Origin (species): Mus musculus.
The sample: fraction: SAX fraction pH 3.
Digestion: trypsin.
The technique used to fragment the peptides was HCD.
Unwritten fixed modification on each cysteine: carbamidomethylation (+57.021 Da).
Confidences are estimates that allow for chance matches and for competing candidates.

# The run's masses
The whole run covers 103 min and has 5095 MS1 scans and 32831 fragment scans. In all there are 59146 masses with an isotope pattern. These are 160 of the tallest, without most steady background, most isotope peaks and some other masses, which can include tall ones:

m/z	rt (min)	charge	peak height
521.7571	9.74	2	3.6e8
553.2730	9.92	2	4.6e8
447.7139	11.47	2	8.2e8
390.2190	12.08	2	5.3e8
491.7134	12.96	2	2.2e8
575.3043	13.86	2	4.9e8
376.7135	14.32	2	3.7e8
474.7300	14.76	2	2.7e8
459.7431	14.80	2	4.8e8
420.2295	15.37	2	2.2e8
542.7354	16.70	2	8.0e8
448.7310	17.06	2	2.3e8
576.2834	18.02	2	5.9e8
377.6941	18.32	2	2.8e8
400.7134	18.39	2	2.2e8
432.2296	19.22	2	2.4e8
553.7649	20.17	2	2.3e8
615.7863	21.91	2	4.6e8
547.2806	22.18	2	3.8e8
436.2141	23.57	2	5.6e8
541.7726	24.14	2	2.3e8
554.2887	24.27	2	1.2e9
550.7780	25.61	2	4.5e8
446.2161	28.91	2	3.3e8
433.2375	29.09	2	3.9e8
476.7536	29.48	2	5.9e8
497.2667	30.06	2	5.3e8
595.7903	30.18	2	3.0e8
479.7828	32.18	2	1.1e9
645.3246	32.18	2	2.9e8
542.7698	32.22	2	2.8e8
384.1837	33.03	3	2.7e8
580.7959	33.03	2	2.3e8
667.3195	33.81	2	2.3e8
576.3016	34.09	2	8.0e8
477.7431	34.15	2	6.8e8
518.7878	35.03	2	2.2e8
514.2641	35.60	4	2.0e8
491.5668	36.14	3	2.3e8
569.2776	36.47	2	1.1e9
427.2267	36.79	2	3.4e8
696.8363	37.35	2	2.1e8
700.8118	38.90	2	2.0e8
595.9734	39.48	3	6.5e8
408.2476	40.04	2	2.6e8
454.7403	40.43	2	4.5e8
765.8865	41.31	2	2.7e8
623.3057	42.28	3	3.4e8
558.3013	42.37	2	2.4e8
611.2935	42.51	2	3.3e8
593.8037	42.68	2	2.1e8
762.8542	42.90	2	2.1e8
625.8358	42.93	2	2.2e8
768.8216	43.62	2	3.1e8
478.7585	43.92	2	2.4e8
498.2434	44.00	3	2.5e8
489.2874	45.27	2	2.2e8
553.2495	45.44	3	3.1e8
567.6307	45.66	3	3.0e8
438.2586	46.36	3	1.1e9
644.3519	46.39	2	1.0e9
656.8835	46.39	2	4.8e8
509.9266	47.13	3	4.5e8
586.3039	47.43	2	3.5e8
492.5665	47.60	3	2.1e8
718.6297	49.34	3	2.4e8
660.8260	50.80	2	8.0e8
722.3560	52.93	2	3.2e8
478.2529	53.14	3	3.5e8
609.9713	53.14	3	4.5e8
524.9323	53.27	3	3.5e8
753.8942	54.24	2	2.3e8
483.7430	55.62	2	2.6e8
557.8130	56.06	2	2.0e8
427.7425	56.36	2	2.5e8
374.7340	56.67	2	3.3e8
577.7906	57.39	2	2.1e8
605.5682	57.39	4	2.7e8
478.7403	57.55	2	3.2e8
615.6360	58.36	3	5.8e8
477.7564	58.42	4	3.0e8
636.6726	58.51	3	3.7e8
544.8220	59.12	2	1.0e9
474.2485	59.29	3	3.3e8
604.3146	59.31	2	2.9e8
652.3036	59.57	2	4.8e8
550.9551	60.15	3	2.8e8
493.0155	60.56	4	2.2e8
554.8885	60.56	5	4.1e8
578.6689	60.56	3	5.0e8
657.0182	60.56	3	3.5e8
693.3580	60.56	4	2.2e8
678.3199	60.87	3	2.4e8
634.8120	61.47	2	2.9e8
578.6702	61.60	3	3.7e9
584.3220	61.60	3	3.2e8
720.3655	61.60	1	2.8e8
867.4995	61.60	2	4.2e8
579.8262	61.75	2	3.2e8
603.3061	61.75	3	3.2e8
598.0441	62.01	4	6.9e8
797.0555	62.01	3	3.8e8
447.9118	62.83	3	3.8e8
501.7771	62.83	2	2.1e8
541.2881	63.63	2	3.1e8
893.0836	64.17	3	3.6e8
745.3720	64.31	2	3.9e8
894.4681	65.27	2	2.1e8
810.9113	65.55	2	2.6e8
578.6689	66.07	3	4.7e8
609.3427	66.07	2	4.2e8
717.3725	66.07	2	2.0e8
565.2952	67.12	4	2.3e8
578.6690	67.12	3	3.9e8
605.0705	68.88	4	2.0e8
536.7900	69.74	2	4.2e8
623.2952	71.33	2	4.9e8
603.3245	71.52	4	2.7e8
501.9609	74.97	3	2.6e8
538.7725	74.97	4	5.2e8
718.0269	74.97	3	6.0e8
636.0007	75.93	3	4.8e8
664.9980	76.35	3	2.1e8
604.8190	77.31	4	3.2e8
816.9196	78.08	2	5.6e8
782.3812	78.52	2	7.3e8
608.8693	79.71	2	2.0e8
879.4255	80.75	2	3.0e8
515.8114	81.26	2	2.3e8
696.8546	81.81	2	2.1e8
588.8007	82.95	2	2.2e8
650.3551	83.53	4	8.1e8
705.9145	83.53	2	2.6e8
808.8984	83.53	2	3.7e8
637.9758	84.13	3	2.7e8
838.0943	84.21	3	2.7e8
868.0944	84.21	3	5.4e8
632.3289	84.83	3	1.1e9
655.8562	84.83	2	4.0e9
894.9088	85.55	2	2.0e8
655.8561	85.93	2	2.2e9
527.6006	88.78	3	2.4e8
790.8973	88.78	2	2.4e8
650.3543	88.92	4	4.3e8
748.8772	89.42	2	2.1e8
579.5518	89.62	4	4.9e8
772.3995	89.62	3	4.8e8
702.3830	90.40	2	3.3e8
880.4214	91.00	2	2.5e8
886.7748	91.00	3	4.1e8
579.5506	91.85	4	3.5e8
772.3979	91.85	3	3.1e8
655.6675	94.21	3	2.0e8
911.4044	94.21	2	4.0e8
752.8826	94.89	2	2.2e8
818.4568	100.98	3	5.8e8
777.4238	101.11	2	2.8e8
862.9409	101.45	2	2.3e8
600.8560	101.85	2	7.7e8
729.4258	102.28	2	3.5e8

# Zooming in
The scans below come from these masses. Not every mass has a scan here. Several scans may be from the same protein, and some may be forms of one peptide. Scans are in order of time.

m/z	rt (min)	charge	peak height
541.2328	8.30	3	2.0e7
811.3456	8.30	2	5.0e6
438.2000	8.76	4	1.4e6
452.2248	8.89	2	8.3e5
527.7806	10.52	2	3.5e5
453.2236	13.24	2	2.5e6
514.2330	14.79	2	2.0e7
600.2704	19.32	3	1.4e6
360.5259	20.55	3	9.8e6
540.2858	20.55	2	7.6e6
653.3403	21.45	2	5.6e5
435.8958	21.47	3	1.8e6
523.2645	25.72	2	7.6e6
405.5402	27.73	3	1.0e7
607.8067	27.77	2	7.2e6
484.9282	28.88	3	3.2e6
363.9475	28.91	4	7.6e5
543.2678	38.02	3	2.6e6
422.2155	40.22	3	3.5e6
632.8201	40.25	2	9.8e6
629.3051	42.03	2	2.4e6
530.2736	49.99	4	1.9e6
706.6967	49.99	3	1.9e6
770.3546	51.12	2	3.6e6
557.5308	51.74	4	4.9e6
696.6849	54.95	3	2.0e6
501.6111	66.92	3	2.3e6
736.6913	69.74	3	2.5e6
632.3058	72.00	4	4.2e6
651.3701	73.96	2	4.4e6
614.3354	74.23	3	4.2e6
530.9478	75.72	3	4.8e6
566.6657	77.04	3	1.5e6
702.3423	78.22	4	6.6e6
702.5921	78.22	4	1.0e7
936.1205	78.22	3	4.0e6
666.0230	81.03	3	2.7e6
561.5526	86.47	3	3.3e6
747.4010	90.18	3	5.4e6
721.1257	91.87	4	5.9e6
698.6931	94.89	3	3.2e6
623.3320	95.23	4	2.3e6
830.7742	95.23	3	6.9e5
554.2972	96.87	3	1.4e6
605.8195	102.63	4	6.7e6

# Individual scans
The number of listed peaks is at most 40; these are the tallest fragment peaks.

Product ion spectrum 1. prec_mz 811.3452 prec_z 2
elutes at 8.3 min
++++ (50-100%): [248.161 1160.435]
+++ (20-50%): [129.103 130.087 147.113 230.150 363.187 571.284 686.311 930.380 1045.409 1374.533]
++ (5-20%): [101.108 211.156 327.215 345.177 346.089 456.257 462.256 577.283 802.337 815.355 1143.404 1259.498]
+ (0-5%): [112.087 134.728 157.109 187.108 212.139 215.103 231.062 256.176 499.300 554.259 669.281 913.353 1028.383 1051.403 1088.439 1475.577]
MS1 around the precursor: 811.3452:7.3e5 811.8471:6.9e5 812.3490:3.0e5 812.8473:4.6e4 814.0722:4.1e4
Ion assignments: [(147.11, "y1 +K"), (248.16, "y2 +T"), (363.19, "y3 +D"), (462.26, "y4 +V"), (577.28, "y5 +D"), (1051.40, "y9"), (256.18, "b2 +RV"), (327.22, "b3 +A"), (456.26, "b4 +E"), (571.28, "b5 +D"), (686.31, "b6 +D"), (815.36, "b7 +E"), (930.38, "b8 +D"), (1045.41, "b9 +D"), (1160.44, "b10 +D"), (1259.50, "b11 +V"), (1374.53, "b12 +D"), (1475.58, "b13 +T"), (129.10, "y1-H2O"), (130.09, "y1-NH3"), (230.15, "y2-H2O"), (345.18, "y3-H2O"), (554.26, "b5-NH3"), (669.28, "b6-NH3"), (913.35, "b8-NH3"), (1028.38, "b9-NH3"), (1143.40, "b10-NH3"), (802.34, "precursor-H2O²⁺"), (187.11, "int. DV-CO"), (215.10, "int. DV"), (231.06, "int. DD"), (346.09, "int. DDD"), (101.11, "imm K"), (112.09, "imm R-NH3")]
Proposed sequence: RVAEDDEDDDVDTK, 99%
Protein: Prothymosin alpha (Ptma, P26350)

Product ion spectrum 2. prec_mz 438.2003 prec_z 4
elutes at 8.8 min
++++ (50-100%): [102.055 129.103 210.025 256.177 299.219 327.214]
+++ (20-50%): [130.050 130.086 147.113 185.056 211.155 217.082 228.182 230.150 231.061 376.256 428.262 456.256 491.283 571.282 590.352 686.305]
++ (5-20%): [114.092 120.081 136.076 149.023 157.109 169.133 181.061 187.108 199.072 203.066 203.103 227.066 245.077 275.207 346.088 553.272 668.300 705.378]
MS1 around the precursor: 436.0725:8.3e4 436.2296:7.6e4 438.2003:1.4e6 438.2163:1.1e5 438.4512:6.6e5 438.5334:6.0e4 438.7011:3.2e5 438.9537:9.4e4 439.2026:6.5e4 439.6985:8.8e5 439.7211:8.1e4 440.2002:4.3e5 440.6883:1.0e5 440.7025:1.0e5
Relative to scan 1, this peptide measures about 128.10 Da heavier. Shared peaks include that scan's b2, b3, b4, b5, b6 and y1. Moved by the same mass: that scan's y2 to 376.26 (y3 here), y3 to 491.28 (y4 here), y4 to 590.35 (y5 here), y5 to 705.38 (y6 here).
Ion assignments: [(147.11, "y1 +K"), (275.21, "y2 +K"), (376.26, "y3 +T"), (491.28, "y4 +D"), (590.35, "y5 +V"), (705.38, "y6 +D"), (256.18, "b2 +RV"), (327.21, "b3 +A"), (456.26, "b4 +E"), (571.28, "b5 +D"), (686.31, "b6 +D"), (129.10, "y1-H2O"), (130.09, "y1-NH3"), (120.08, "b2-NH3²⁺"), (553.27, "b5-H2O"), (668.30, "b6-H2O"), (228.18, "a2"), (299.22, "a3"), (428.26, "a4"), (199.07, "int. DT-H2O"), (203.07, "int. DD-CO"), (217.08, "int. DT"), (227.07, "int. ED-H2O"), (230.15, "int. TK"), (231.06, "int. DD"), (245.08, "int. ED"), (346.09, "int. DDD"), (102.06, "imm E")]
Proposed sequence: RVAEDDEDDDVDTKK, 99%
Protein: Prothymosin alpha (Ptma, P26350)

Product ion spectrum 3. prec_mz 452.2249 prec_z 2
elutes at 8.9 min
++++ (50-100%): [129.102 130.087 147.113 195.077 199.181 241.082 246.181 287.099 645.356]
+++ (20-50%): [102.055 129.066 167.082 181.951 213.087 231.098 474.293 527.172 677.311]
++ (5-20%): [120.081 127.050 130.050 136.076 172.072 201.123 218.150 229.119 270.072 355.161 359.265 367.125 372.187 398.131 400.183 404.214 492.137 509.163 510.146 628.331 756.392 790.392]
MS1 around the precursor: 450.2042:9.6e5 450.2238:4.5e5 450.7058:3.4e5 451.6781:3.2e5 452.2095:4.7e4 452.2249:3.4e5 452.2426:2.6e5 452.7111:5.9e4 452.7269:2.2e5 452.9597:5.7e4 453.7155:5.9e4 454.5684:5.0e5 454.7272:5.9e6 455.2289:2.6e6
Ion assignments: [(147.11, "y1 +K"), (246.18, "y2 +V"), (359.27, "y3 +L"), (474.29, "y4 +D"), (645.36, "y6 +GN"), (129.10, "y1-H2O"), (130.09, "y1-NH3"), (628.33, "y6-NH3"), (756.39, "y7-H2O"), (241.08, "b2-H2O"), (527.17, "b5-H2O"), (102.06, "a1"), (231.10, "a2"), (172.07, "int. GN"), (201.12, "int. DL-CO"), (229.12, "int. DL"), (287.10, "int. GND"), (400.18, "int. GNDL")]
Proposed sequence: EEGNDLVK, 99%
Protein: Mitochondrial import receptor subunit TOM34 (Tomm34, Q9CYG7)

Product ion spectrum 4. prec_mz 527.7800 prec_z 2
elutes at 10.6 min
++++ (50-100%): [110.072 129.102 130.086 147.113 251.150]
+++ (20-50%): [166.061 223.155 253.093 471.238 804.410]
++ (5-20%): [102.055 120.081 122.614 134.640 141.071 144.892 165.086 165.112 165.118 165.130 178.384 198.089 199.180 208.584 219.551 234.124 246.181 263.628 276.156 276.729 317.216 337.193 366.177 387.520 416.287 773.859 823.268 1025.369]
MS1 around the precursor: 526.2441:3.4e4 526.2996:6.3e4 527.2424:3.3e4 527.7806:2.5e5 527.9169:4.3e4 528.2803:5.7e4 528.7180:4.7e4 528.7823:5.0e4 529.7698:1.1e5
Ion assignments: [(147.11, "y1 +K"), (246.18, "y2 +V"), (317.22, "y3 +A"), (416.29, "y4 +V"), (804.41, "y8"), (471.24, "y9²⁺ +H"), (251.15, "b2 +LH"), (366.18, "b3 +D"), (129.10, "y1-H2O"), (130.09, "y1-NH3"), (223.16, "a2"), (253.09, "int. HD"), (110.07, "imm H")]
Proposed sequence: LHDGTDVAVK, 99%
Protein: Uncharacterized aarF domain-containing protein kinase 5 (Adck5, Q80V03)

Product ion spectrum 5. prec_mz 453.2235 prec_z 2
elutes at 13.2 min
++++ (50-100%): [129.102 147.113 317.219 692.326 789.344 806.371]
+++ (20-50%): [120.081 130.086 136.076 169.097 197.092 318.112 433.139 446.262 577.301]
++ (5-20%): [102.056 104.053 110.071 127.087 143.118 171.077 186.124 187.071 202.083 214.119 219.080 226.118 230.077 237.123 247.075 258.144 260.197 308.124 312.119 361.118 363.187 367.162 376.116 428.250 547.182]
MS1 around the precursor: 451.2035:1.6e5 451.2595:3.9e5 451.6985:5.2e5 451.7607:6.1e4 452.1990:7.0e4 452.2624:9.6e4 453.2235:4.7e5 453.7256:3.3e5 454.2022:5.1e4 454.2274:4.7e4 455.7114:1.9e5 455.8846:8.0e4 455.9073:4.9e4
Ion assignments: [(147.11, "y1 +K"), (260.20, "y2 +I"), (317.22, "y3 +G"), (446.26, "y4 +E"), (577.30, "y5 +M"), (692.33, "y6 +D"), (806.37, "y7 +N"), (214.12, "b2 +VN"), (129.10, "y1-H2O"), (130.09, "y1-NH3"), (428.25, "y4-H2O"), (789.34, "y7-NH3"), (197.09, "b2-NH3"), (312.12, "b3-NH3"), (186.12, "a2"), (187.07, "int. EG"), (202.08, "int. ND-CO"), (219.08, "int. DM-CO"), (230.08, "int. ND"), (247.08, "int. DM"), (318.11, "int. MEG"), (361.12, "int. NDM"), (376.12, "int. DME"), (433.14, "int. DMEG"), (102.06, "imm E"), (104.05, "imm M")]
Proposed sequence: VNDMEGIK, 99%
Protein: Uncharacterized aarF domain-containing protein kinase 5 (Adck5, Q80V03)

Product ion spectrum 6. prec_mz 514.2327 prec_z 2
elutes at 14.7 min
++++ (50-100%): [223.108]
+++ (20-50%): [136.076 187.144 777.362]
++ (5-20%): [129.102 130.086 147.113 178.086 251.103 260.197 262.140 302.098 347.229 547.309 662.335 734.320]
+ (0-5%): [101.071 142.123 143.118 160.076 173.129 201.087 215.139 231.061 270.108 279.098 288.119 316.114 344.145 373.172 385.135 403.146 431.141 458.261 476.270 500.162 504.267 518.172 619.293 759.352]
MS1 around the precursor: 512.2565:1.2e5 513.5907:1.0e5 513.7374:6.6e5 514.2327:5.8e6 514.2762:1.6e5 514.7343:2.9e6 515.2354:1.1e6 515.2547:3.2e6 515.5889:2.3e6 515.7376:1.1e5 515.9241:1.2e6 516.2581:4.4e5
Ion assignments: [(147.11, "y1 +K"), (260.20, "y2 +L"), (347.23, "y3 +S"), (476.27, "y4 +E"), (547.31, "y5 +A"), (662.34, "y6 +D"), (777.36, "y7 +D"), (251.10, "b2 +SY"), (129.10, "y1-H2O"), (130.09, "y1-NH3"), (458.26, "y4-H2O"), (759.35, "y7-H2O"), (223.11, "a2"), (201.09, "int. AE"), (231.06, "int. DD"), (270.11, "int. AES-H2O"), (279.10, "int. YD"), (288.12, "int. AES"), (302.10, "int. DDA"), (316.11, "int. DAE"), (403.15, "int. DAES"), (431.14, "int. DDAE"), (136.08, "imm Y")]
Proposed sequence: SYDDAESLK, 99%
Protein: DNA topoisomerase 2-beta (Top2b, Q64511)

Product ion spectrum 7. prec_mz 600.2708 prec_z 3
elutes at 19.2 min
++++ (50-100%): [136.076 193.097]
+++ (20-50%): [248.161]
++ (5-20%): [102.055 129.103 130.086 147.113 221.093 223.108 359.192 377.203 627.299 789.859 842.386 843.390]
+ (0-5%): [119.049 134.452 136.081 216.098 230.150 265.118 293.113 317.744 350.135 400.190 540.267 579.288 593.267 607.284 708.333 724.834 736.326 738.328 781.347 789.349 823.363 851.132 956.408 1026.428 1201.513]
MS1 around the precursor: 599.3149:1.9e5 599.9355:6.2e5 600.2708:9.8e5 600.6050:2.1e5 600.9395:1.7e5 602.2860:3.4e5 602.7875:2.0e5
Ion assignments: [(147.11, "y1 +K"), (248.16, "y2 +T"), (377.20, "y3 +E"), (540.27, "y4 +Y"), (627.30, "y5 +S"), (842.39, "y7 +SQ"), (724.83, "y12²⁺"), (789.35, "y13²⁺ +E"), (221.09, "b2 +GY"), (350.14, "b3 +E"), (593.27, "b5 +SR"), (956.41, "b8 +AYE"), (129.10, "y1-H2O"), (130.09, "y1-NH3"), (230.15, "y2-H2O"), (359.19, "y3-H2O"), (738.33, "y6-NH3"), (1026.43, "b9-NH3"), (193.10, "a2"), (216.10, "int. SQ"), (265.12, "int. YE-CO"), (293.11, "int. YE"), (102.06, "imm E"), (136.08, "imm Y"), (843.39, "y7 iso1")]
Proposed sequence: GYESRAYESQSYETK isolated at M+1, 99%
Protein: SUN domain-containing protein 1 (Sun1, Q9D666)

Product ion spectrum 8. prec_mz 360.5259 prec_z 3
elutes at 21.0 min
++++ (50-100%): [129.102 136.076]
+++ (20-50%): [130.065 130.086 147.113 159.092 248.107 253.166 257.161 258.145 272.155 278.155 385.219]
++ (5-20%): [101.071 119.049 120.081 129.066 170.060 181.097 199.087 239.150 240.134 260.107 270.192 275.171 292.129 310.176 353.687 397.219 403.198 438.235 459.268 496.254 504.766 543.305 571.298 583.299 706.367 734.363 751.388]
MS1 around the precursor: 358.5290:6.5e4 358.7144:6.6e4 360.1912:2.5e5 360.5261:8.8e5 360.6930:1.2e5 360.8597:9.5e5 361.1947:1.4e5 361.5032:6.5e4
Ion assignments: [(147.11, "y1 +K"), (275.17, "y3 +GA"), (438.24, "y4 +Y"), (258.15, "b3 +VTG"), (403.20, "b8²⁺"), (129.10, "y1-H2O"), (130.09, "y1-NH3"), (257.16, "y3-H2O"), (240.13, "b3-H2O"), (292.13, "int. YGA"), (136.08, "imm Y")]
Proposed sequence: VTGGRNGYGAK, 90%
Protein: DNA topoisomerase 2-beta (Top2b, Q64511) (or a close relative)

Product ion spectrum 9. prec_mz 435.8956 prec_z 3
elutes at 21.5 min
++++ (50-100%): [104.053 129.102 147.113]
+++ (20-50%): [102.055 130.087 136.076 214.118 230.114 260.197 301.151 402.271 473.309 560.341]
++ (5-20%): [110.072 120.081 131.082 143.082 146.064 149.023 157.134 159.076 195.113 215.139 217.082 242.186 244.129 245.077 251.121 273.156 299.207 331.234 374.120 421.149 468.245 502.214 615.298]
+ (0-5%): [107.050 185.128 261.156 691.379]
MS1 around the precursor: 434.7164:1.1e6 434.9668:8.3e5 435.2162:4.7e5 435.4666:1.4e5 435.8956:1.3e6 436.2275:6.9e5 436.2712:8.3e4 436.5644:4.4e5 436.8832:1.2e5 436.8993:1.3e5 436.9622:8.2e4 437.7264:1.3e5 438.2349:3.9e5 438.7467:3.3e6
Ion assignments: [(147.11, "y1 +K"), (260.20, "y2 +I"), (331.23, "y3 +A"), (402.27, "y4 +A"), (473.31, "y5 +A"), (560.34, "y6 +S"), (691.38, "y7 +M"), (242.19, "b2 +LK"), (615.30, "b5 +DEE"), (129.10, "y1-H2O"), (130.09, "y1-NH3"), (468.25, "b4-H2O"), (131.08, "int. SA-CO"), (143.08, "int. AA"), (157.13, "int. AI-CO"), (159.08, "int. SA"), (185.13, "int. AI"), (214.12, "int. AAA"), (217.08, "int. DE-CO"), (230.11, "int. SAA"), (244.13, "int. KD"), (245.08, "int. DE"), (301.15, "int. SAAA"), (374.12, "int. DEE"), (502.21, "int. KDEE"), (102.06, "imm E"), (104.05, "imm M")]
Proposed sequence: LKDEEMSAAAIK, 99%
Protein: Rho-associated protein kinase 2 (Rock2, P70336)

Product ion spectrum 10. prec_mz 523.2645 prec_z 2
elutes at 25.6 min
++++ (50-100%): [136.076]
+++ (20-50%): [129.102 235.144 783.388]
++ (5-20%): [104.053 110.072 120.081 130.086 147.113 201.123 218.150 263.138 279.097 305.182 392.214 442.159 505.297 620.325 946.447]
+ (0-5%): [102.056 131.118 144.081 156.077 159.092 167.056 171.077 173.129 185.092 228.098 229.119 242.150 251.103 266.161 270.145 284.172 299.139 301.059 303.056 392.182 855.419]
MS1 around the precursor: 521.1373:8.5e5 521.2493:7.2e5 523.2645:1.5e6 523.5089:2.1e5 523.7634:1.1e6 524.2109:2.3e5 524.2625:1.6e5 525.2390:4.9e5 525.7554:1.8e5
Ion assignments: [(147.11, "y1 +K"), (218.15, "y2 +A"), (305.18, "y3 +S"), (392.21, "y4 +S"), (505.30, "y5 +I"), (620.33, "y6 +D"), (783.39, "y7 +Y"), (946.45, "y8 +Y"), (263.14, "b2 +VY"), (129.10, "y1-H2O"), (130.09, "y1-NH3"), (201.12, "y2-NH3"), (235.14, "a2"), (229.12, "int. DI"), (251.10, "int. YD-CO"), (279.10, "int. YD"), (392.18, "int. YDI"), (442.16, "int. YYD"), (136.08, "imm Y")]
Proposed sequence: VYYDISSAK, 99%
Protein: Rho-associated protein kinase 2 (Rock2, P70336)

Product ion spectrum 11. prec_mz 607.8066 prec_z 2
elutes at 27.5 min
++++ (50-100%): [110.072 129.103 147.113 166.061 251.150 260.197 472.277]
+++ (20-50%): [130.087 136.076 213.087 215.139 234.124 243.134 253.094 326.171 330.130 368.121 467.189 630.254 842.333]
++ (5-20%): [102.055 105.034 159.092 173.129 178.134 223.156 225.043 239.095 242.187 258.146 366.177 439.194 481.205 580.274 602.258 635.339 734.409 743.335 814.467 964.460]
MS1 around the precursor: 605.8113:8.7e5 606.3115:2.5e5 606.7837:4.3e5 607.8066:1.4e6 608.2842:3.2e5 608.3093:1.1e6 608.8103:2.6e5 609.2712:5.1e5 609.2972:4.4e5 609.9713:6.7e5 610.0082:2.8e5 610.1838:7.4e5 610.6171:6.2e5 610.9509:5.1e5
Ion assignments: [(147.11, "y1 +K"), (260.20, "y2 +L"), (472.28, "y4 +PD"), (635.34, "y5 +Y"), (734.41, "y6 +V"), (964.46, "y8 +DD"), (251.15, "b2 +IH"), (366.18, "b3 +D"), (481.21, "b4 +D"), (580.27, "b5 +V"), (743.34, "b6 +Y"), (129.10, "y1-H2O"), (130.09, "y1-NH3"), (242.19, "y2-H2O"), (223.16, "a2"), (213.09, "int. PD"), (253.09, "int. HD"), (326.17, "int. PDL"), (330.13, "int. DDV"), (368.12, "int. HDD"), (467.19, "int. HDDV"), (110.07, "imm H"), (136.08, "imm Y")]
Proposed sequence: IHDDVYPDLK, 99%
Protein: CAR-like soluble protein (Gm1123, Q1RME4)

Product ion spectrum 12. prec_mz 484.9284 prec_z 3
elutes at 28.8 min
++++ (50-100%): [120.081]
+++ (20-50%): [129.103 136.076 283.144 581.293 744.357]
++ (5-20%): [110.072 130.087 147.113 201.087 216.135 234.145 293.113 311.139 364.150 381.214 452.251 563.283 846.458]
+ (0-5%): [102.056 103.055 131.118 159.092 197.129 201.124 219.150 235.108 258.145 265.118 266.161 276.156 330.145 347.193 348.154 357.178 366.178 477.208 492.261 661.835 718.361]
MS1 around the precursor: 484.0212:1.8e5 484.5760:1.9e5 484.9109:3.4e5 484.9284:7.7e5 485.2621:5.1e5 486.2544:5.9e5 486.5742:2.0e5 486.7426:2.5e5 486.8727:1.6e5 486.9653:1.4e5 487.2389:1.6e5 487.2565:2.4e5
Ion assignments: [(147.11, "y1 +K"), (276.16, "y2 +E"), (347.19, "y3 +A"), (718.36, "y6 +LEE"), (846.46, "y7 +K"), (492.26, "y8²⁺ +H"), (357.18, "b3 +LQD"), (129.10, "y1-H2O"), (130.09, "y1-NH3"), (258.15, "y2-H2O"), (661.84, "y11-NH3²⁺"), (452.25, "b4-H2O"), (102.06, "imm E"), (110.07, "imm H")]
Proposed sequence: LQDLHKLEEAEK, 99%
Protein: a variant or close relative of Interferon induced protein with tetratricopeptide repeats 1B like 2 (Ifit1bl2, Q3U687)

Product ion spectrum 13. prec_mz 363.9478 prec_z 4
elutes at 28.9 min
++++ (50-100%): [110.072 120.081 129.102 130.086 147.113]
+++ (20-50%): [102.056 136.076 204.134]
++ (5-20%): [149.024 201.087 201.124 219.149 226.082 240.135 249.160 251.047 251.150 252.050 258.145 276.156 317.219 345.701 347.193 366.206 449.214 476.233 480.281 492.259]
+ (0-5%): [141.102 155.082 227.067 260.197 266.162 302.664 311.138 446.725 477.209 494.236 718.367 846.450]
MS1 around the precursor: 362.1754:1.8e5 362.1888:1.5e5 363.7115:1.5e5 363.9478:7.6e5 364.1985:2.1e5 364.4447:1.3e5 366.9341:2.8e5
Same neutral mass as scan 12, in a different charge state and at about the same time. Shared peaks include that scan's y1, y2, y3, y6, y7 and y8²⁺.
Ion assignments: [(147.11, "y1 +K"), (276.16, "y2 +E"), (347.19, "y3 +A"), (476.23, "y4 +E"), (718.37, "y6 +LE"), (846.45, "y7 +K"), (492.26, "y8²⁺ +H"), (366.21, "y9³⁺ +L"), (129.10, "y1-H2O"), (130.09, "y1-NH3"), (258.15, "y2-H2O"), (494.24, "int. QDLH"), (102.06, "imm E"), (110.07, "imm H")]
Proposed sequence: LQDLHKLEEAEK, 99%
Protein: a variant or close relative of Interferon induced protein with tetratricopeptide repeats 1B like 2 (Ifit1bl2, Q3U687)

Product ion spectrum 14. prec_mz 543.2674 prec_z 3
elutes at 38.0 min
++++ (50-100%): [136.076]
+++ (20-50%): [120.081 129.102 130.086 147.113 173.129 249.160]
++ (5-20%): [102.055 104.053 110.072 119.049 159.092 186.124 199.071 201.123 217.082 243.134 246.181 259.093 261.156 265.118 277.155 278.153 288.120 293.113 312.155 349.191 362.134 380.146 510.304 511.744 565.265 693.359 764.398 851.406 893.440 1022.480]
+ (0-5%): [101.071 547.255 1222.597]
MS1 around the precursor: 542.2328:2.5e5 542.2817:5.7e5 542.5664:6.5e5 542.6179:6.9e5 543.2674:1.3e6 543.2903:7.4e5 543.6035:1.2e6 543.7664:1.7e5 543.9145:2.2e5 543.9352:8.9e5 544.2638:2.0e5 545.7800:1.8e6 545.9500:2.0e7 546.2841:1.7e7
Ion assignments: [(147.11, "y1 +K"), (278.15, "y2 +M"), (349.19, "y3 +A"), (565.27, "y5 +SE"), (693.36, "y6 +K"), (764.40, "y7 +A"), (893.44, "y8 +E"), (1022.48, "y9 +E"), (511.74, "y9²⁺"), (1222.60, "y11 +SI"), (277.16, "b2 +IY"), (129.10, "y1-H2O"), (130.09, "y1-NH3"), (547.26, "y5-H2O"), (249.16, "a2"), (173.13, "int. SI-CO"), (199.07, "int. ES-H2O"), (201.12, "int. SI"), (217.08, "int. ES"), (243.13, "int. IE"), (259.09, "int. EE"), (265.12, "int. YE-CO"), (288.12, "int. SEA"), (293.11, "int. YE"), (362.13, "int. YES-H2O"), (380.15, "int. YES"), (102.06, "imm E"), (104.05, "imm M"), (136.08, "imm Y")]
Proposed sequence: IYESIEEAKSEAMK, 99%
Protein: Rho-associated protein kinase 2 (Rock2, P70336)

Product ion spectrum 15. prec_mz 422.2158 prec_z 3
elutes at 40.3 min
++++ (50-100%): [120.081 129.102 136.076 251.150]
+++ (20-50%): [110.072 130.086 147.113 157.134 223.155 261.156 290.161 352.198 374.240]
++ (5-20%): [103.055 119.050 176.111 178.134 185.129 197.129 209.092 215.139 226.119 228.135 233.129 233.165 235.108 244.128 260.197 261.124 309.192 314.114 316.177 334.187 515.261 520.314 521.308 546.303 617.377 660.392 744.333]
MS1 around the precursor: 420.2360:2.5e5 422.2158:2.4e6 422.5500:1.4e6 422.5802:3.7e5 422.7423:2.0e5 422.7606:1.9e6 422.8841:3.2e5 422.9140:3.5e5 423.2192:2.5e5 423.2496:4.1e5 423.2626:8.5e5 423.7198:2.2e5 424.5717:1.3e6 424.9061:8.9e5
Ion assignments: [(147.11, "y1 +K"), (261.16, "y2 +N"), (374.24, "y3 +I"), (521.31, "y4 +F"), (251.15, "b2 +HL"), (352.20, "b3 +T"), (515.26, "b4 +Y"), (744.33, "b6 +ND"), (129.10, "y1-H2O"), (130.09, "y1-NH3"), (244.13, "y2-NH3"), (334.19, "b3-H2O"), (223.16, "a2"), (197.13, "int. LT-H2O"), (215.14, "int. LT"), (228.14, "int. IN"), (110.07, "imm H"), (120.08, "imm F"), (136.08, "imm Y")]
Proposed sequence: HLTYNDFINK, 99%
Protein: DNA topoisomerase 2-beta (Top2b, Q64511)

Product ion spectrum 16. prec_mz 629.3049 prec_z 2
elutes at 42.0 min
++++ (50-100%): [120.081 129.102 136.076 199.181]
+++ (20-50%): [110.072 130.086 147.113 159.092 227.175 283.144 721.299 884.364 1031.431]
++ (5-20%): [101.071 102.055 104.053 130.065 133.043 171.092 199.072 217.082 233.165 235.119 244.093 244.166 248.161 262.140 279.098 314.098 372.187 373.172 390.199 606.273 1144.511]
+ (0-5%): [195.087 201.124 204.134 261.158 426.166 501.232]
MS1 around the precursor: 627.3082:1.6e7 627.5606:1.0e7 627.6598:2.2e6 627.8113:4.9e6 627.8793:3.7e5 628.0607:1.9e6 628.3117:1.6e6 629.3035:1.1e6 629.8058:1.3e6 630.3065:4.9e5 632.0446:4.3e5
Ion assignments: [(147.11, "y1 +K"), (262.14, "y2 +D"), (390.20, "y3 +Q"), (606.27, "y5 +SE"), (721.30, "y6 +D"), (884.36, "y7 +Y"), (1031.43, "y8 +F"), (1144.51, "y9 +L"), (227.18, "b2 +IL"), (129.10, "y1-H2O"), (130.09, "y1-NH3"), (372.19, "y3-H2O"), (373.17, "y3-NH3"), (501.23, "y4-H2O"), (199.18, "a2"), (199.07, "int. SE-H2O"), (217.08, "int. SE"), (233.17, "int. LF-CO"), (244.09, "int. QD"), (261.16, "int. LF"), (279.10, "int. YD"), (426.17, "int. FYD"), (101.07, "imm Q"), (102.06, "imm E"), (120.08, "imm F"), (136.08, "imm Y")]
Proposed sequence: ILFYDSEQDK, 99%
Protein: Rho-associated protein kinase 2 (Rock2, P70336)

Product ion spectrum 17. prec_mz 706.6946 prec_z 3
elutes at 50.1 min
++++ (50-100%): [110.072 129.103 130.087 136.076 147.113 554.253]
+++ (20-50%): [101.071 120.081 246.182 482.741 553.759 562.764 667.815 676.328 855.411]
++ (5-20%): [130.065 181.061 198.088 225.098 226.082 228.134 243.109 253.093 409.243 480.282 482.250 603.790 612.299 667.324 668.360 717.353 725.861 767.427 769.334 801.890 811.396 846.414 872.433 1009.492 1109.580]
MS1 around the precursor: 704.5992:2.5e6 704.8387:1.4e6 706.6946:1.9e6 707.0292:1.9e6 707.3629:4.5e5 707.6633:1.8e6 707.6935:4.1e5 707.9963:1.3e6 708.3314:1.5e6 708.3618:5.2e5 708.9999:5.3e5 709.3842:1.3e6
Ion assignments: [(147.11, "y1 +K"), (246.18, "y2 +V"), (409.24, "y3 +Y"), (480.28, "y4 +A"), (668.36, "y6 +ST"), (767.43, "y7 +V"), (1109.58, "y10 +DVQ"), (243.11, "b2 +QN"), (872.43, "b7"), (1009.49, "b8 +H"), (562.76, "b9²⁺ +D"), (612.30, "b10²⁺ +V"), (676.33, "b11²⁺ +Q"), (725.86, "b12²⁺ +V"), (855.41, "b15²⁺ +STA"), (129.10, "y1-H2O"), (130.09, "y1-NH3"), (225.10, "b2-H2O"), (226.08, "b2-NH3"), (553.76, "b9-H2O²⁺"), (554.25, "b9-NH3²⁺"), (603.79, "b10-NH3²⁺"), (667.32, "b11-H2O²⁺"), (667.82, "b11-NH3²⁺"), (717.35, "b12-NH3²⁺"), (811.40, "b14-NH3²⁺"), (846.41, "b15-H2O²⁺"), (101.07, "a1"), (228.13, "int. NL"), (253.09, "int. HD"), (110.07, "imm H"), (136.08, "imm Y")]
Proposed sequence: QNLSRSWHDVQVSTAYVK, 99%
Protein: Tumor protein D54 (Tpd52l2, Q9CYZ2)

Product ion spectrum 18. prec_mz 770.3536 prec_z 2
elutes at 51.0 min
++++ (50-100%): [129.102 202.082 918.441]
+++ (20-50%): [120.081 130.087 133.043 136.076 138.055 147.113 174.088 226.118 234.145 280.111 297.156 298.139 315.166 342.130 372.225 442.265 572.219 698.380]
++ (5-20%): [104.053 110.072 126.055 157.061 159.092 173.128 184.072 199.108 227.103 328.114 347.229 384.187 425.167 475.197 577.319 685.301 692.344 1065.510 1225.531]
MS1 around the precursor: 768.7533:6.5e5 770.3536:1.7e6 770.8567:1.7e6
Ion assignments: [(147.11, "y1 +K"), (234.15, "y2 +S"), (347.23, "y3 +I"), (577.32, "y5 +TE"), (692.34, "y6 +D"), (918.44, "y8 +PE"), (1065.51, "y9 +F"), (1225.53, "y10 +C"), (202.08, "b2 +NS"), (315.17, "b3 +L"), (475.20, "b4 +C"), (129.10, "y1-H2O"), (130.09, "y1-NH3"), (184.07, "b2-H2O"), (297.16, "b3-H2O"), (298.14, "b3-NH3"), (174.09, "a2"), (199.11, "int. PE-CO"), (227.10, "int. PE"), (342.13, "int. PED"), (572.22, "int. PEDTE"), (685.30, "int. PEDTEI"), (120.08, "imm F"), (133.04, "imm C(cam)")]
Proposed sequence: NSLCFPEDTEISK, 99%
Protein: Rho-associated protein kinase 2 (Rock2, P70336)

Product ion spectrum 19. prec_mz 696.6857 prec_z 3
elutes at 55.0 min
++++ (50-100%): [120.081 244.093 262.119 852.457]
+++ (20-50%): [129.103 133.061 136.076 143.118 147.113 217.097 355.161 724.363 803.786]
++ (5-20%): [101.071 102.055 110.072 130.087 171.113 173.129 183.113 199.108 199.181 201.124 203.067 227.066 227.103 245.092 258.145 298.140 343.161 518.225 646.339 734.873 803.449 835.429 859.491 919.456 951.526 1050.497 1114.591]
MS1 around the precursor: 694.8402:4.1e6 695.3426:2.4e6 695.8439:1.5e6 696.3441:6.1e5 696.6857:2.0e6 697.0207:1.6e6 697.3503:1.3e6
Ion assignments: [(147.11, "y1 +K"), (852.46, "y7"), (951.53, "y8 +V"), (1114.59, "y9 +Y"), (734.87, "y12²⁺ +PEQ"), (262.12, "b2 +FN"), (129.10, "y1-H2O"), (130.09, "y1-NH3"), (835.43, "y7-NH3"), (245.09, "b2-NH3"), (171.11, "int. TP-CO"), (199.11, "int. TP"), (227.10, "int. PE"), (258.15, "int. VSA"), (355.16, "int. PEQ"), (518.23, "int. PEQY"), (101.07, "imm Q"), (102.06, "imm E"), (120.08, "imm F"), (136.08, "imm Y")]
Proposed sequence: FNVSATPEQYVPYSTTRK, 90%
Protein: NADH dehydrogenase [ubiquinone] 1 alpha subcomplex subunit 12 (Ndufa12, Q7TMF3)

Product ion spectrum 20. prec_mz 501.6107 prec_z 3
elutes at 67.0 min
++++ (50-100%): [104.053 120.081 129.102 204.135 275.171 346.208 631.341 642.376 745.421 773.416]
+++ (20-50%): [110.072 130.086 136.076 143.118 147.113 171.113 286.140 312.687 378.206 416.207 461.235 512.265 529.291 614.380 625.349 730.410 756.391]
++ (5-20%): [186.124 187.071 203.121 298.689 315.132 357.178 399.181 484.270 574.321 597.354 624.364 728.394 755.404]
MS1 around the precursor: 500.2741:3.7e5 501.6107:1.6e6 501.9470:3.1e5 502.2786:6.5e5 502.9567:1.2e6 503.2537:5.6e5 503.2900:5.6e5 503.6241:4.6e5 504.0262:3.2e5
Ion assignments: [(147.11, "y1 +K"), (204.14, "y2 +G"), (275.17, "y3 +A"), (346.21, "y4 +A"), (461.24, "y5 +D"), (574.32, "y6 +L"), (631.34, "y7 +G"), (730.41, "y8 +V"), (416.21, "b3 +QMR"), (529.29, "b4 +I"), (642.38, "b5 +L"), (773.42, "b6 +M"), (129.10, "y1-H2O"), (130.09, "y1-NH3"), (186.12, "y2-H2O"), (399.18, "b3-NH3"), (512.27, "b4-NH3"), (624.36, "b5-H2O"), (625.35, "b5-NH3"), (312.69, "b5-H2O²⁺"), (755.40, "b6-H2O"), (756.39, "b6-NH3"), (378.21, "b6-H2O²⁺"), (614.38, "a5"), (745.42, "a6"), (143.12, "int. GL-CO"), (171.11, "int. GL"), (187.07, "int. DA"), (286.14, "int. GLD"), (315.13, "int. DAAG"), (357.18, "int. GLDA"), (104.05, "imm M")]
Proposed sequence: QMRILMVGLDAAGK, 99%
Protein: ADP-ribosylation factor 4 (Arf4, P61750) (or a close relative)

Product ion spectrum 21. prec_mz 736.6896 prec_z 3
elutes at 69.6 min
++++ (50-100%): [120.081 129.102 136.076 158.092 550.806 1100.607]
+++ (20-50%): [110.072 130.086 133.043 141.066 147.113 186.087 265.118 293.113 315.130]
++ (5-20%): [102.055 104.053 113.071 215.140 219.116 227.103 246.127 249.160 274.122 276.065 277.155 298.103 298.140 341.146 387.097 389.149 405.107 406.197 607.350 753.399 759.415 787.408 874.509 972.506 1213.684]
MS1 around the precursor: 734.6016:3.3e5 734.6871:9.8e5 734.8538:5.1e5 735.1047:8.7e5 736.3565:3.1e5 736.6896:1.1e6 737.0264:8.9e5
Ion assignments: [(147.11, "y1 +K"), (874.51, "y8"), (1100.61, "y10 +PE"), (550.81, "y10²⁺"), (1213.68, "y11 +L"), (607.35, "y11²⁺"), (753.40, "y13²⁺ +YE"), (186.09, "b2 +NA"), (315.13, "b3 +E"), (129.10, "y1-H2O"), (130.09, "y1-NH3"), (298.10, "b3-NH3"), (158.09, "a2"), (227.10, "int. PE"), (246.13, "int. CL-CO"), (249.16, "int. LY-CO"), (265.12, "int. YE-CO"), (274.12, "int. CL"), (276.07, "int. DC"), (277.16, "int. LY"), (293.11, "int. YE"), (341.15, "int. PEN"), (387.10, "int. EDC-H2O"), (389.15, "int. DCL"), (405.11, "int. EDC"), (406.20, "int. LYE"), (102.06, "imm E"), (133.04, "imm C(cam)"), (136.08, "imm Y")]
Proposed sequence: NAEDCLYELPENIRVSSAK, 90%
Protein: Splicing factor C9orf78 homolog (Q3TQI7)

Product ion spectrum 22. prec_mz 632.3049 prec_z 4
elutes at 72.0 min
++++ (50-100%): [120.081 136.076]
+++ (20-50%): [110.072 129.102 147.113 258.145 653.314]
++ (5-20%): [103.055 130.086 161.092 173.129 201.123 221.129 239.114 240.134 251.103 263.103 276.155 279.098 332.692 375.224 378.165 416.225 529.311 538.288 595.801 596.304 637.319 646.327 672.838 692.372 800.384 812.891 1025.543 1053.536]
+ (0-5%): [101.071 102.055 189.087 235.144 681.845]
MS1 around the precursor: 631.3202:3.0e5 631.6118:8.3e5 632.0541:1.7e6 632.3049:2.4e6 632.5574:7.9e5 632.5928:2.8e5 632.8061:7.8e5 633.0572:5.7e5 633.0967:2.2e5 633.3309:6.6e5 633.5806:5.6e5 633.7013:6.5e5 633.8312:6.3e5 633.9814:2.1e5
Ion assignments: [(147.11, "y1 +K"), (276.16, "y2 +E"), (375.22, "y3 +V"), (538.29, "y4 +Y"), (653.31, "y5 +D"), (800.38, "y6 +F"), (189.09, "b2 +TS"), (416.23, "b4 +AR"), (529.31, "b5 +I"), (692.37, "b6 +Y"), (1053.54, "b9 +PTY"), (595.80, "b10²⁺ +H"), (646.33, "b11²⁺ +T"), (681.85, "b12²⁺ +A"), (812.89, "b14²⁺ +FD"), (129.10, "y1-H2O"), (130.09, "y1-NH3"), (258.15, "y2-H2O"), (637.32, "b11-H2O²⁺"), (672.84, "b12-H2O²⁺"), (161.09, "a2"), (1025.54, "a9"), (239.11, "int. HT"), (251.10, "int. DY-CO"), (263.10, "int. FD"), (279.10, "int. DY"), (378.17, "int. DYV"), (102.06, "imm E"), (110.07, "imm H"), (120.08, "imm F"), (136.08, "imm Y"), (596.30, "b10²⁺ iso1")]
Proposed sequence: TSARIYPTYHTAFDTFDYVEK isolated at M+1, 99%
Protein: Aminopeptidase NAALADL1 (Naaladl1, Q7M758)

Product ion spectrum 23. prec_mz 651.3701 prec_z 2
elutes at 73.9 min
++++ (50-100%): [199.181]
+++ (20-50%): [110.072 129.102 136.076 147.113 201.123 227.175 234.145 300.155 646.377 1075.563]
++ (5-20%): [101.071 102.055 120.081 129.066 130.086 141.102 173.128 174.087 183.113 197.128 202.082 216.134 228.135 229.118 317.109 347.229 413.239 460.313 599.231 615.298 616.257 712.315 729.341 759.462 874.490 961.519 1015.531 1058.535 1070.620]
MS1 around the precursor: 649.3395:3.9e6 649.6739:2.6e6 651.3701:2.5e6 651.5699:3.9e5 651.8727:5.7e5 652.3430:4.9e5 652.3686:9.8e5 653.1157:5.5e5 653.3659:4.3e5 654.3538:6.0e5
Ion assignments: [(147.11, "y1 +K"), (234.15, "y2 +S"), (347.23, "y3 +I"), (460.31, "y4 +L"), (646.38, "y6 +GE"), (759.46, "y7 +L"), (874.49, "y8 +D"), (961.52, "y9 +S"), (1075.56, "y10 +N"), (227.18, "b2 +LL"), (129.10, "y1-H2O"), (130.09, "y1-NH3"), (216.13, "y2-H2O"), (1058.54, "y10-NH3"), (199.18, "a2"), (173.13, "int. IS-CO"), (174.09, "int. NS-CO"), (183.11, "int. IS-H2O"), (201.12, "int. IS"), (202.08, "int. NS"), (228.14, "int. LN"), (229.12, "int. DL"), (300.16, "int. LGE"), (317.11, "int. NSD"), (413.24, "int. LGEL"), (102.06, "imm E")]
Proposed sequence: LLNSDLGELISK, 99%
Protein: Focal adhesion kinase 1 (Ptk2, P34152)

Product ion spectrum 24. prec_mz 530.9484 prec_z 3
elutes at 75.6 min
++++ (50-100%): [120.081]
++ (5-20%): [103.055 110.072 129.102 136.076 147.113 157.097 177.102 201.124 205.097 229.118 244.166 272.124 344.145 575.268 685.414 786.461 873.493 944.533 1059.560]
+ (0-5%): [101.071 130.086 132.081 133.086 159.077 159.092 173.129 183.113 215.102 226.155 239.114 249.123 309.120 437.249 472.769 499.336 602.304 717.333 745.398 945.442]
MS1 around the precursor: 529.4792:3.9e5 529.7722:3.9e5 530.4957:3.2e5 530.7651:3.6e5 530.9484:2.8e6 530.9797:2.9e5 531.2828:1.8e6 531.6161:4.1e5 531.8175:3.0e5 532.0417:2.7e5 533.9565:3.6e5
Ion assignments: [(147.11, "y1 +K"), (244.17, "y2 +P"), (499.34, "y4 +RV"), (685.41, "y5 +W"), (786.46, "y6 +T"), (873.49, "y7 +S"), (437.25, "y7²⁺"), (944.53, "y8 +A"), (472.77, "y8²⁺"), (1059.56, "y9 +D"), (205.10, "b2 +FG"), (129.10, "y1-H2O"), (130.09, "y1-NH3"), (226.16, "y2-H2O"), (177.10, "a2"), (157.10, "int. GV"), (159.08, "int. AS"), (201.12, "int. DL-CO"), (215.10, "int. VD"), (229.12, "int. DL"), (272.12, "int. GVD"), (344.15, "int. DLD"), (120.08, "imm F"), (159.09, "imm W")]
Proposed sequence: FGVDLDASTWRVPK, 99%
Protein: Trifunctional purine biosynthetic protein adenosine-3 (Gart, Q64737)

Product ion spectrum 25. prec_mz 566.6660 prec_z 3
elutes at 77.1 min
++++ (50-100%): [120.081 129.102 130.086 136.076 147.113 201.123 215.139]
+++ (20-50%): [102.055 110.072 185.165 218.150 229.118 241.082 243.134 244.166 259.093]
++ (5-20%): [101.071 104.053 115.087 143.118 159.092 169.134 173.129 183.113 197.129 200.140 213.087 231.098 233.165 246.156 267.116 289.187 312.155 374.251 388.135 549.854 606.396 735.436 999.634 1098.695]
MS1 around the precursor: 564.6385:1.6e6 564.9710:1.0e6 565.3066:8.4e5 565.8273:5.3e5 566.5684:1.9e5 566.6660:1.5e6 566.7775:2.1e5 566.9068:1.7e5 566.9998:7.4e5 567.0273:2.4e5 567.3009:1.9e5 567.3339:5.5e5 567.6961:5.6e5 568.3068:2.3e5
Ion assignments: [(147.11, "y1 +K"), (218.15, "y2 +A"), (289.19, "y3 +A"), (999.63, "y9"), (1098.70, "y10 +V"), (549.85, "y10²⁺"), (606.40, "y11²⁺ +I"), (735.44, "y13²⁺ +EE"), (229.12, "b2 +VE"), (129.10, "y1-H2O"), (130.09, "y1-NH3"), (200.14, "y2-H2O"), (201.12, "a2"), (388.14, "int. EEE"), (101.07, "imm Q"), (102.06, "imm E")]
Proposed sequence: VEEEIVTLRQVLAAK, 99%
Protein: Tumor protein D54 (Tpd52l2, Q9CYZ2)

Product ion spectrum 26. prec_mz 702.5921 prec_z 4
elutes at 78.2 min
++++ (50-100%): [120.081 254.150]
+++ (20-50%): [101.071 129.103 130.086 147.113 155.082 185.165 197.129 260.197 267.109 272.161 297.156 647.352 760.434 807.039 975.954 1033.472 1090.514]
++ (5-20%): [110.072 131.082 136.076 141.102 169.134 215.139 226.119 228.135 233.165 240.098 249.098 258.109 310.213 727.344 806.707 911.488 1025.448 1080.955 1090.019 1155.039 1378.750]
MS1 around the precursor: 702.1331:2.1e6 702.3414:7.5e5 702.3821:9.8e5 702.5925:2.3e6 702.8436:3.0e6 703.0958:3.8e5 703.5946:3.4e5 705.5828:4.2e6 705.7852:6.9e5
Ion assignments: [(147.11, "y1 +K"), (260.20, "y2 +L"), (975.95, "y16²⁺"), (1033.47, "y17²⁺ +D"), (1090.02, "y18²⁺ +L"), (272.16, "b3 +GTL"), (806.71, "b21³⁺"), (129.10, "y1-H2O"), (130.09, "y1-NH3"), (254.15, "b3-H2O"), (131.08, "a2"), (101.07, "imm Q"), (120.08, "imm F"), (807.04, "b21³⁺ iso1"), (1090.51, "y18²⁺ iso1")]
Proposed sequence: GTLVQELDFENEGRNAERCAQELK isolated at M+1, 90%
Protein: Uncharacterized aarF domain-containing protein kinase 5 (Adck5, Q80V03)

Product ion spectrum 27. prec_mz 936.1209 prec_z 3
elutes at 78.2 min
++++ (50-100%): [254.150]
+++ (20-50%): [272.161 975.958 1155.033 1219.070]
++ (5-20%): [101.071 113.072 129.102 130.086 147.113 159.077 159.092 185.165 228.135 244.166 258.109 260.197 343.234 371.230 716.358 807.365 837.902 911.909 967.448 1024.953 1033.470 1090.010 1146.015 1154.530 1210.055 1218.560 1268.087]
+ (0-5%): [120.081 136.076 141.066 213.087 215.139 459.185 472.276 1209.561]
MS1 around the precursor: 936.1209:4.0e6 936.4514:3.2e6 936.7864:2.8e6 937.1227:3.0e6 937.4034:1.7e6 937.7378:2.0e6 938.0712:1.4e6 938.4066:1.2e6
Ion assignments: [(147.11, "y1 +K"), (260.20, "y2 +L"), (716.36, "y12²⁺"), (837.90, "y14²⁺ +NE"), (975.96, "y16²⁺ +FE"), (1033.47, "y17²⁺ +D"), (1090.01, "y18²⁺ +L"), (1154.53, "y19²⁺ +E"), (1218.56, "y20²⁺ +Q"), (1268.09, "y21²⁺ +V"), (159.08, "b2 +GT"), (272.16, "b3 +L"), (371.23, "b4 +V"), (1209.56, "b21²⁺"), (129.10, "y1-H2O"), (130.09, "y1-NH3"), (967.45, "y16-NH3²⁺"), (1024.95, "y17-NH3²⁺"), (1146.02, "y19-NH3²⁺"), (1210.06, "y20-NH3²⁺"), (141.07, "b2-H2O"), (254.15, "b3-H2O"), (244.17, "a3"), (343.23, "a4"), (215.14, "int. TL"), (228.14, "int. VQ"), (258.11, "int. QE"), (101.07, "imm Q"), (120.08, "imm F"), (1155.03, "y19²⁺ iso1"), (1219.07, "y20²⁺ iso1")]
Proposed sequence: GTLVQELDFENEGRNAERCAQELK, 99%
Protein: Uncharacterized aarF domain-containing protein kinase 5 (Adck5, Q80V03)

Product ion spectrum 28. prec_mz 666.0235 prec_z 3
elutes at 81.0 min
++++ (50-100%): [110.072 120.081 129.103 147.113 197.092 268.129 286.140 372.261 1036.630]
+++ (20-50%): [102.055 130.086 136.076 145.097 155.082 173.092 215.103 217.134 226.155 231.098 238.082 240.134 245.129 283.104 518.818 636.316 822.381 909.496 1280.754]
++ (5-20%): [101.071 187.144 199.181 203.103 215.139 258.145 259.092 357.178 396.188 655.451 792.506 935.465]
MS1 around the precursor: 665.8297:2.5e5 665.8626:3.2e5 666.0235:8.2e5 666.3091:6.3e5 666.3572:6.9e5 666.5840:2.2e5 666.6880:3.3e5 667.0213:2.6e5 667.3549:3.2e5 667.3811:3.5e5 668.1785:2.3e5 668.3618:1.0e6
Ion assignments: [(147.11, "y1 +K"), (372.26, "y3 +PK"), (655.45, "y6 +GLL"), (792.51, "y7 +H"), (1036.63, "y9 +PF"), (518.82, "y9²⁺"), (1280.75, "y11 +PF"), (215.10, "b2 +(ac)-AT"), (286.14, "b3 +A"), (357.18, "b4 +A"), (129.10, "y1-H2O"), (130.09, "y1-NH3"), (197.09, "b2-H2O"), (268.13, "b3-H2O"), (258.15, "a3"), (145.10, "int. TA-CO"), (155.08, "int. TA-H2O"), (173.09, "int. TA"), (203.10, "int. TE-CO"), (217.13, "int. PF-CO"), (226.16, "int. PK"), (231.10, "int. TE"), (245.13, "int. PF"), (259.09, "int. EE"), (102.06, "imm E"), (110.07, "imm H"), (120.08, "imm F")]
Proposed sequence: (ac)-ATAATEEPFPFHGLLPKK, 99%
Protein: Tripeptidyl-peptidase 2 (Tpp2, Q64514)

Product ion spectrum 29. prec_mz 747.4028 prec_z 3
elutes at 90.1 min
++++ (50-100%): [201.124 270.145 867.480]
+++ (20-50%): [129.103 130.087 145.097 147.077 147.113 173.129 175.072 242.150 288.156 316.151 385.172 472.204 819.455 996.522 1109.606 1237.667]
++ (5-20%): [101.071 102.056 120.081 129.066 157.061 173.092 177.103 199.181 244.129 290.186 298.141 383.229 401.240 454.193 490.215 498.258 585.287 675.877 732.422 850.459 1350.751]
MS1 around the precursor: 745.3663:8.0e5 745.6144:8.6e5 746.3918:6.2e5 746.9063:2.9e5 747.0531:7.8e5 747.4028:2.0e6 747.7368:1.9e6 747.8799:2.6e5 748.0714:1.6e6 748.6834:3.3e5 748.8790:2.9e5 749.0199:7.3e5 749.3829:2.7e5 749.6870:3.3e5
Ion assignments: [(147.11, "y1 +K"), (867.48, "y8"), (996.52, "y9 +E"), (1109.61, "y10 +I"), (1237.67, "y11 +Q"), (1350.75, "y12 +L"), (675.88, "y12²⁺"), (732.42, "y13²⁺ +L"), (819.46, "y15²⁺ +SS"), (175.07, "b2 +SS"), (288.16, "b3 +L"), (490.22, "b5 +SD"), (129.10, "y1-H2O"), (130.09, "y1-NH3"), (850.46, "y8-NH3"), (157.06, "b2-H2O"), (270.15, "b3-H2O"), (472.20, "b5-H2O"), (585.29, "b6-H2O"), (147.08, "a2"), (173.13, "int. SL-CO"), (201.12, "int. SL"), (242.15, "int. LQ"), (298.14, "int. LSD-H2O"), (316.15, "int. LSD"), (401.24, "int. ISSL"), (101.07, "imm Q"), (102.06, "imm E")]
Proposed sequence: SSLSDISSLLQIEPRNGPAQK, 99%
Protein: Mitochondrial import receptor subunit TOM34 (Tomm34, Q9CYG7)

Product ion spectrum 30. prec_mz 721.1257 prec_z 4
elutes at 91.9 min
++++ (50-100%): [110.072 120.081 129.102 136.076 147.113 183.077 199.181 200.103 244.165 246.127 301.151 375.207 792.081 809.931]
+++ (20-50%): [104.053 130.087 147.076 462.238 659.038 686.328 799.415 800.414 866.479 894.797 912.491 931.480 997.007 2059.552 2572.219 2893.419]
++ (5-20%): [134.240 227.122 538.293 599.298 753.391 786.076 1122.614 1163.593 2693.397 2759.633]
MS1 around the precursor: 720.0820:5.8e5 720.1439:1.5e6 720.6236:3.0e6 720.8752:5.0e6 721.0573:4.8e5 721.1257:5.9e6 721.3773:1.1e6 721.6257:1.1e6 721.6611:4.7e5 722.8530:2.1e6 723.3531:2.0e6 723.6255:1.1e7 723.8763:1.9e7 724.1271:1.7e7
Ion assignments: [(147.11, "y1 +K"), (375.21, "y3 +PM"), (462.24, "y4 +S"), (599.30, "y5 +H"), (686.33, "y6 +S"), (799.42, "y7 +L"), (912.49, "y8 +I"), (200.10, "b2 +AQ"), (129.10, "y1-H2O"), (130.09, "y1-NH3"), (997.01, "y17-NH3²⁺"), (183.08, "b2-NH3"), (301.15, "a3"), (104.05, "imm M"), (110.07, "imm H"), (800.41, "y7 iso1")]
Proposed sequence: AQELSDLLRCKVDPDQVILSHSPMK isolated at M+2, 90%
Protein: Haloacid dehalogenase-like hydrolase domain-containing 5 (Hdhd5, Q91WM2)

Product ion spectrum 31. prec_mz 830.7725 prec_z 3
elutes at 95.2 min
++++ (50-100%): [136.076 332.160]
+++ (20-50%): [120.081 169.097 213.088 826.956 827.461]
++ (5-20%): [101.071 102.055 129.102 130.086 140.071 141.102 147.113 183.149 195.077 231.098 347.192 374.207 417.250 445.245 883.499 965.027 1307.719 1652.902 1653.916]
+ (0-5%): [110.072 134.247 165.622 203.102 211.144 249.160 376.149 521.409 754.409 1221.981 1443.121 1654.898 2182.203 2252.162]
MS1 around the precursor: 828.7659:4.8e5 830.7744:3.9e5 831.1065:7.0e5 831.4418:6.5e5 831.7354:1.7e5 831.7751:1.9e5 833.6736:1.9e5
Ion assignments: [(147.11, "y1 +K"), (347.19, "y3 +AE"), (1652.90, "y14"), (826.96, "y14²⁺"), (883.50, "y15²⁺ +L"), (965.03, "y16²⁺ +Y"), (231.10, "b2 +ET"), (129.10, "y1-H2O"), (130.09, "y1-NH3"), (213.09, "b2-H2O"), (376.15, "b3-H2O"), (102.06, "a1"), (203.10, "a2"), (141.10, "int. PA-CO"), (169.10, "int. PA"), (183.15, "int. LP-CO"), (211.14, "int. LP"), (332.16, "int. YPA"), (374.21, "int. YLP"), (445.25, "int. PAYL"), (101.07, "imm Q"), (110.07, "imm H"), (136.08, "imm Y"), (827.46, "y14²⁺ iso1"), (1653.92, "y14 iso1")]
Proposed sequence: ETYPAYLPLYVARLHQLDAEK, 90%
Protein: Tripeptidyl-peptidase 2 (Tpp2, Q64514)

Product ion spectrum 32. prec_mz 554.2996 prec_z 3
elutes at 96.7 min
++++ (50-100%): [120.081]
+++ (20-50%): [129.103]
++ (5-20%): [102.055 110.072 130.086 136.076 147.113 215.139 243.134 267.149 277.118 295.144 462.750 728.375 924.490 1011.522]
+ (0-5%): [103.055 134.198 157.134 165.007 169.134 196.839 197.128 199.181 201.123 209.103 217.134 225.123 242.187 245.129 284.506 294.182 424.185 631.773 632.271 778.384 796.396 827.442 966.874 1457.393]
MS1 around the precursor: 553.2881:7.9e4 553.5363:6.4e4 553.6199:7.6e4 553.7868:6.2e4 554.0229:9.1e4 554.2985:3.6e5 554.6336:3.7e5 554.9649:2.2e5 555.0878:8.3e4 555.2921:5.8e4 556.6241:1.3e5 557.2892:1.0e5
Ion assignments: [(147.11, "y1 +K"), (728.38, "y5"), (827.44, "y6 +V"), (924.49, "y7 +P"), (462.75, "y7²⁺"), (1011.52, "y8 +S"), (295.14, "b2 +FF"), (424.19, "b3 +E"), (129.10, "y1-H2O"), (130.09, "y1-NH3"), (267.15, "a2"), (169.13, "int. PV-CO"), (197.13, "int. PV"), (201.12, "int. LS"), (215.14, "int. EI-CO"), (225.12, "int. EI-H2O"), (243.13, "int. EI"), (277.12, "int. FE"), (778.38, "int. PVYRFD"), (102.06, "imm E"), (120.08, "imm F"), (136.08, "imm Y")]
Proposed sequence: FFEILSPVYRFDK, 90%
Protein: Focal adhesion kinase 1 (Ptk2, P34152)

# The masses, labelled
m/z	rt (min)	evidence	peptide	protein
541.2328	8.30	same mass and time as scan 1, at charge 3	RVAEDDEDDDVDTK	Ptma
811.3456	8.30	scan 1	RVAEDDEDDDVDTK	Ptma
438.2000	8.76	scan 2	RVAEDDEDDDVDTKK	Ptma
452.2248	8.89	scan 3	EEGNDLVK	Tomm34
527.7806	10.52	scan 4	LHDGTDVAVK	Adck5
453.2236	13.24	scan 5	VNDMEGIK	Adck5
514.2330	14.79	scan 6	SYDDAESLK	Top2b
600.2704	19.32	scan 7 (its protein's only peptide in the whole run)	GYESRAYESQSYETK isolated at M+1	Sun1 (rests on one peptide)
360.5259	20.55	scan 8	VTGGRNGYGAK	Top2b (or a close relative)
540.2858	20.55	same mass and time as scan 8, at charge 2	VTGGRNGYGAK	Top2b (or a close relative)
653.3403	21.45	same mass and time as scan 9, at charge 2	LKDEEMSAAAIK	Rock2
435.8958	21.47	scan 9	LKDEEMSAAAIK	Rock2
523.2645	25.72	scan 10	VYYDISSAK	Rock2
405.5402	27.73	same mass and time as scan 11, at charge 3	IHDDVYPDLK	CAR-like soluble protein (Q1RME4)
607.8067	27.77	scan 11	IHDDVYPDLK	CAR-like soluble protein (Q1RME4)
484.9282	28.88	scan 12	LQDLHKLEEAEK	a variant or close relative of Ifit1bl2
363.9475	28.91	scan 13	LQDLHKLEEAEK	a variant or close relative of Ifit1bl2
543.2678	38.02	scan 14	IYESIEEAKSEAMK	Rock2
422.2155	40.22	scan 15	HLTYNDFINK	Top2b
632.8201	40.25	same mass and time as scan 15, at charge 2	HLTYNDFINK	Top2b
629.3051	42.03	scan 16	ILFYDSEQDK	Rock2
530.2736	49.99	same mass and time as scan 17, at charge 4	QNLSRSWHDVQVSTAYVK	Tpd52l2
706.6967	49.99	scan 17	QNLSRSWHDVQVSTAYVK	Tpd52l2
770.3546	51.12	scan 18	NSLCFPEDTEISK	Rock2
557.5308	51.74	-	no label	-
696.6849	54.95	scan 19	FNVSATPEQYVPYSTTRK	Ndufa12
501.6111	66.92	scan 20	QMRILMVGLDAAGK	Arf4 (or a close relative)
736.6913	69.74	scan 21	NAEDCLYELPENIRVSSAK	Splicing factor C9orf78 homolog (Q3TQI7)
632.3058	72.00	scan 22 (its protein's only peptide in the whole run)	TSARIYPTYHTAFDTFDYVEK isolated at M+1	Naaladl1 (rests on one peptide)
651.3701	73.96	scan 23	LLNSDLGELISK	Ptk2
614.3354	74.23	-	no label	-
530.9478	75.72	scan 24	FGVDLDASTWRVPK	Gart
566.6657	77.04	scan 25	VEEEIVTLRQVLAAK	Tpd52l2
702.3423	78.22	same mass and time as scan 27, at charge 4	GTLVQELDFENEGRNAERCAQELK	Adck5
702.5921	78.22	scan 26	GTLVQELDFENEGRNAERCAQELK isolated at M+1	Adck5
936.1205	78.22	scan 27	GTLVQELDFENEGRNAERCAQELK	Adck5
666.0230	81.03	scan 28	(ac)-ATAATEEPFPFHGLLPKK	Tpp2
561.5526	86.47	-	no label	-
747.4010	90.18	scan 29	SSLSDISSLLQIEPRNGPAQK	Tomm34
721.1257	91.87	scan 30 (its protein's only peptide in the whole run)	AQELSDLLRCKVDPDQVILSHSPMK isolated at M+2	Hdhd5 (rests on one peptide)
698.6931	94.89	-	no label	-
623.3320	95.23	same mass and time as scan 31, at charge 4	ETYPAYLPLYVARLHQLDAEK	Tpp2
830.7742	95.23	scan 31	ETYPAYLPLYVARLHQLDAEK	Tpp2
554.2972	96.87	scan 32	FFEILSPVYRFDK	Ptk2
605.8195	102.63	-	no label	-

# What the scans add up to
- Scans 1 and 2: 2 peptides of Prothymosin alpha (Ptma, P26350). These scans cover residues 90-104 of its 111 residues.
- Scans 3 and 29: 2 peptides of Mitochondrial import receptor subunit TOM34 (Tomm34, Q9CYG7). These scans cover residues 198-205 and 279-299 of its 309 residues.
- Scans 4, 5, 26 and 27: 3 peptides of Uncharacterized aarF domain-containing protein kinase 5 (Adck5, Q80V03). These scans cover residues 219-228, 270-293 and 323-330 of its 582 residues.
- Scans 6, 8 and 15: 3 peptides of DNA topoisomerase 2-beta (Top2b, Q64511). These scans cover residues 167-177, 530-538 and 701-710 of its 1612 residues. 1 of the peptides could also come from a close relative.
- Scans 9, 10, 14, 16 and 18: 5 peptides of Rho-associated protein kinase 2 (Rock2, P70336). These scans cover residues 311-323, 721-734, 1006-1017, 1182-1191 and 1317-1325 of its 1388 residues.
- Scans 17 and 25: 2 peptides of Tumor protein D54 (Tpd52l2, Q9CYZ2). These scans cover residues 56-70 and 91-108 of its 220 residues.
- Scans 23 and 32: 2 peptides of Focal adhesion kinase 1 (Ptk2, P34152). These scans cover residues 243-255 and 989-1000 of its 1052 residues.
- Scans 28 and 31: 2 peptides of Tripeptidyl-peptidase 2 (Tpp2, Q64514). These scans cover residues 2-19 and 1060-1080 of its 1262 residues.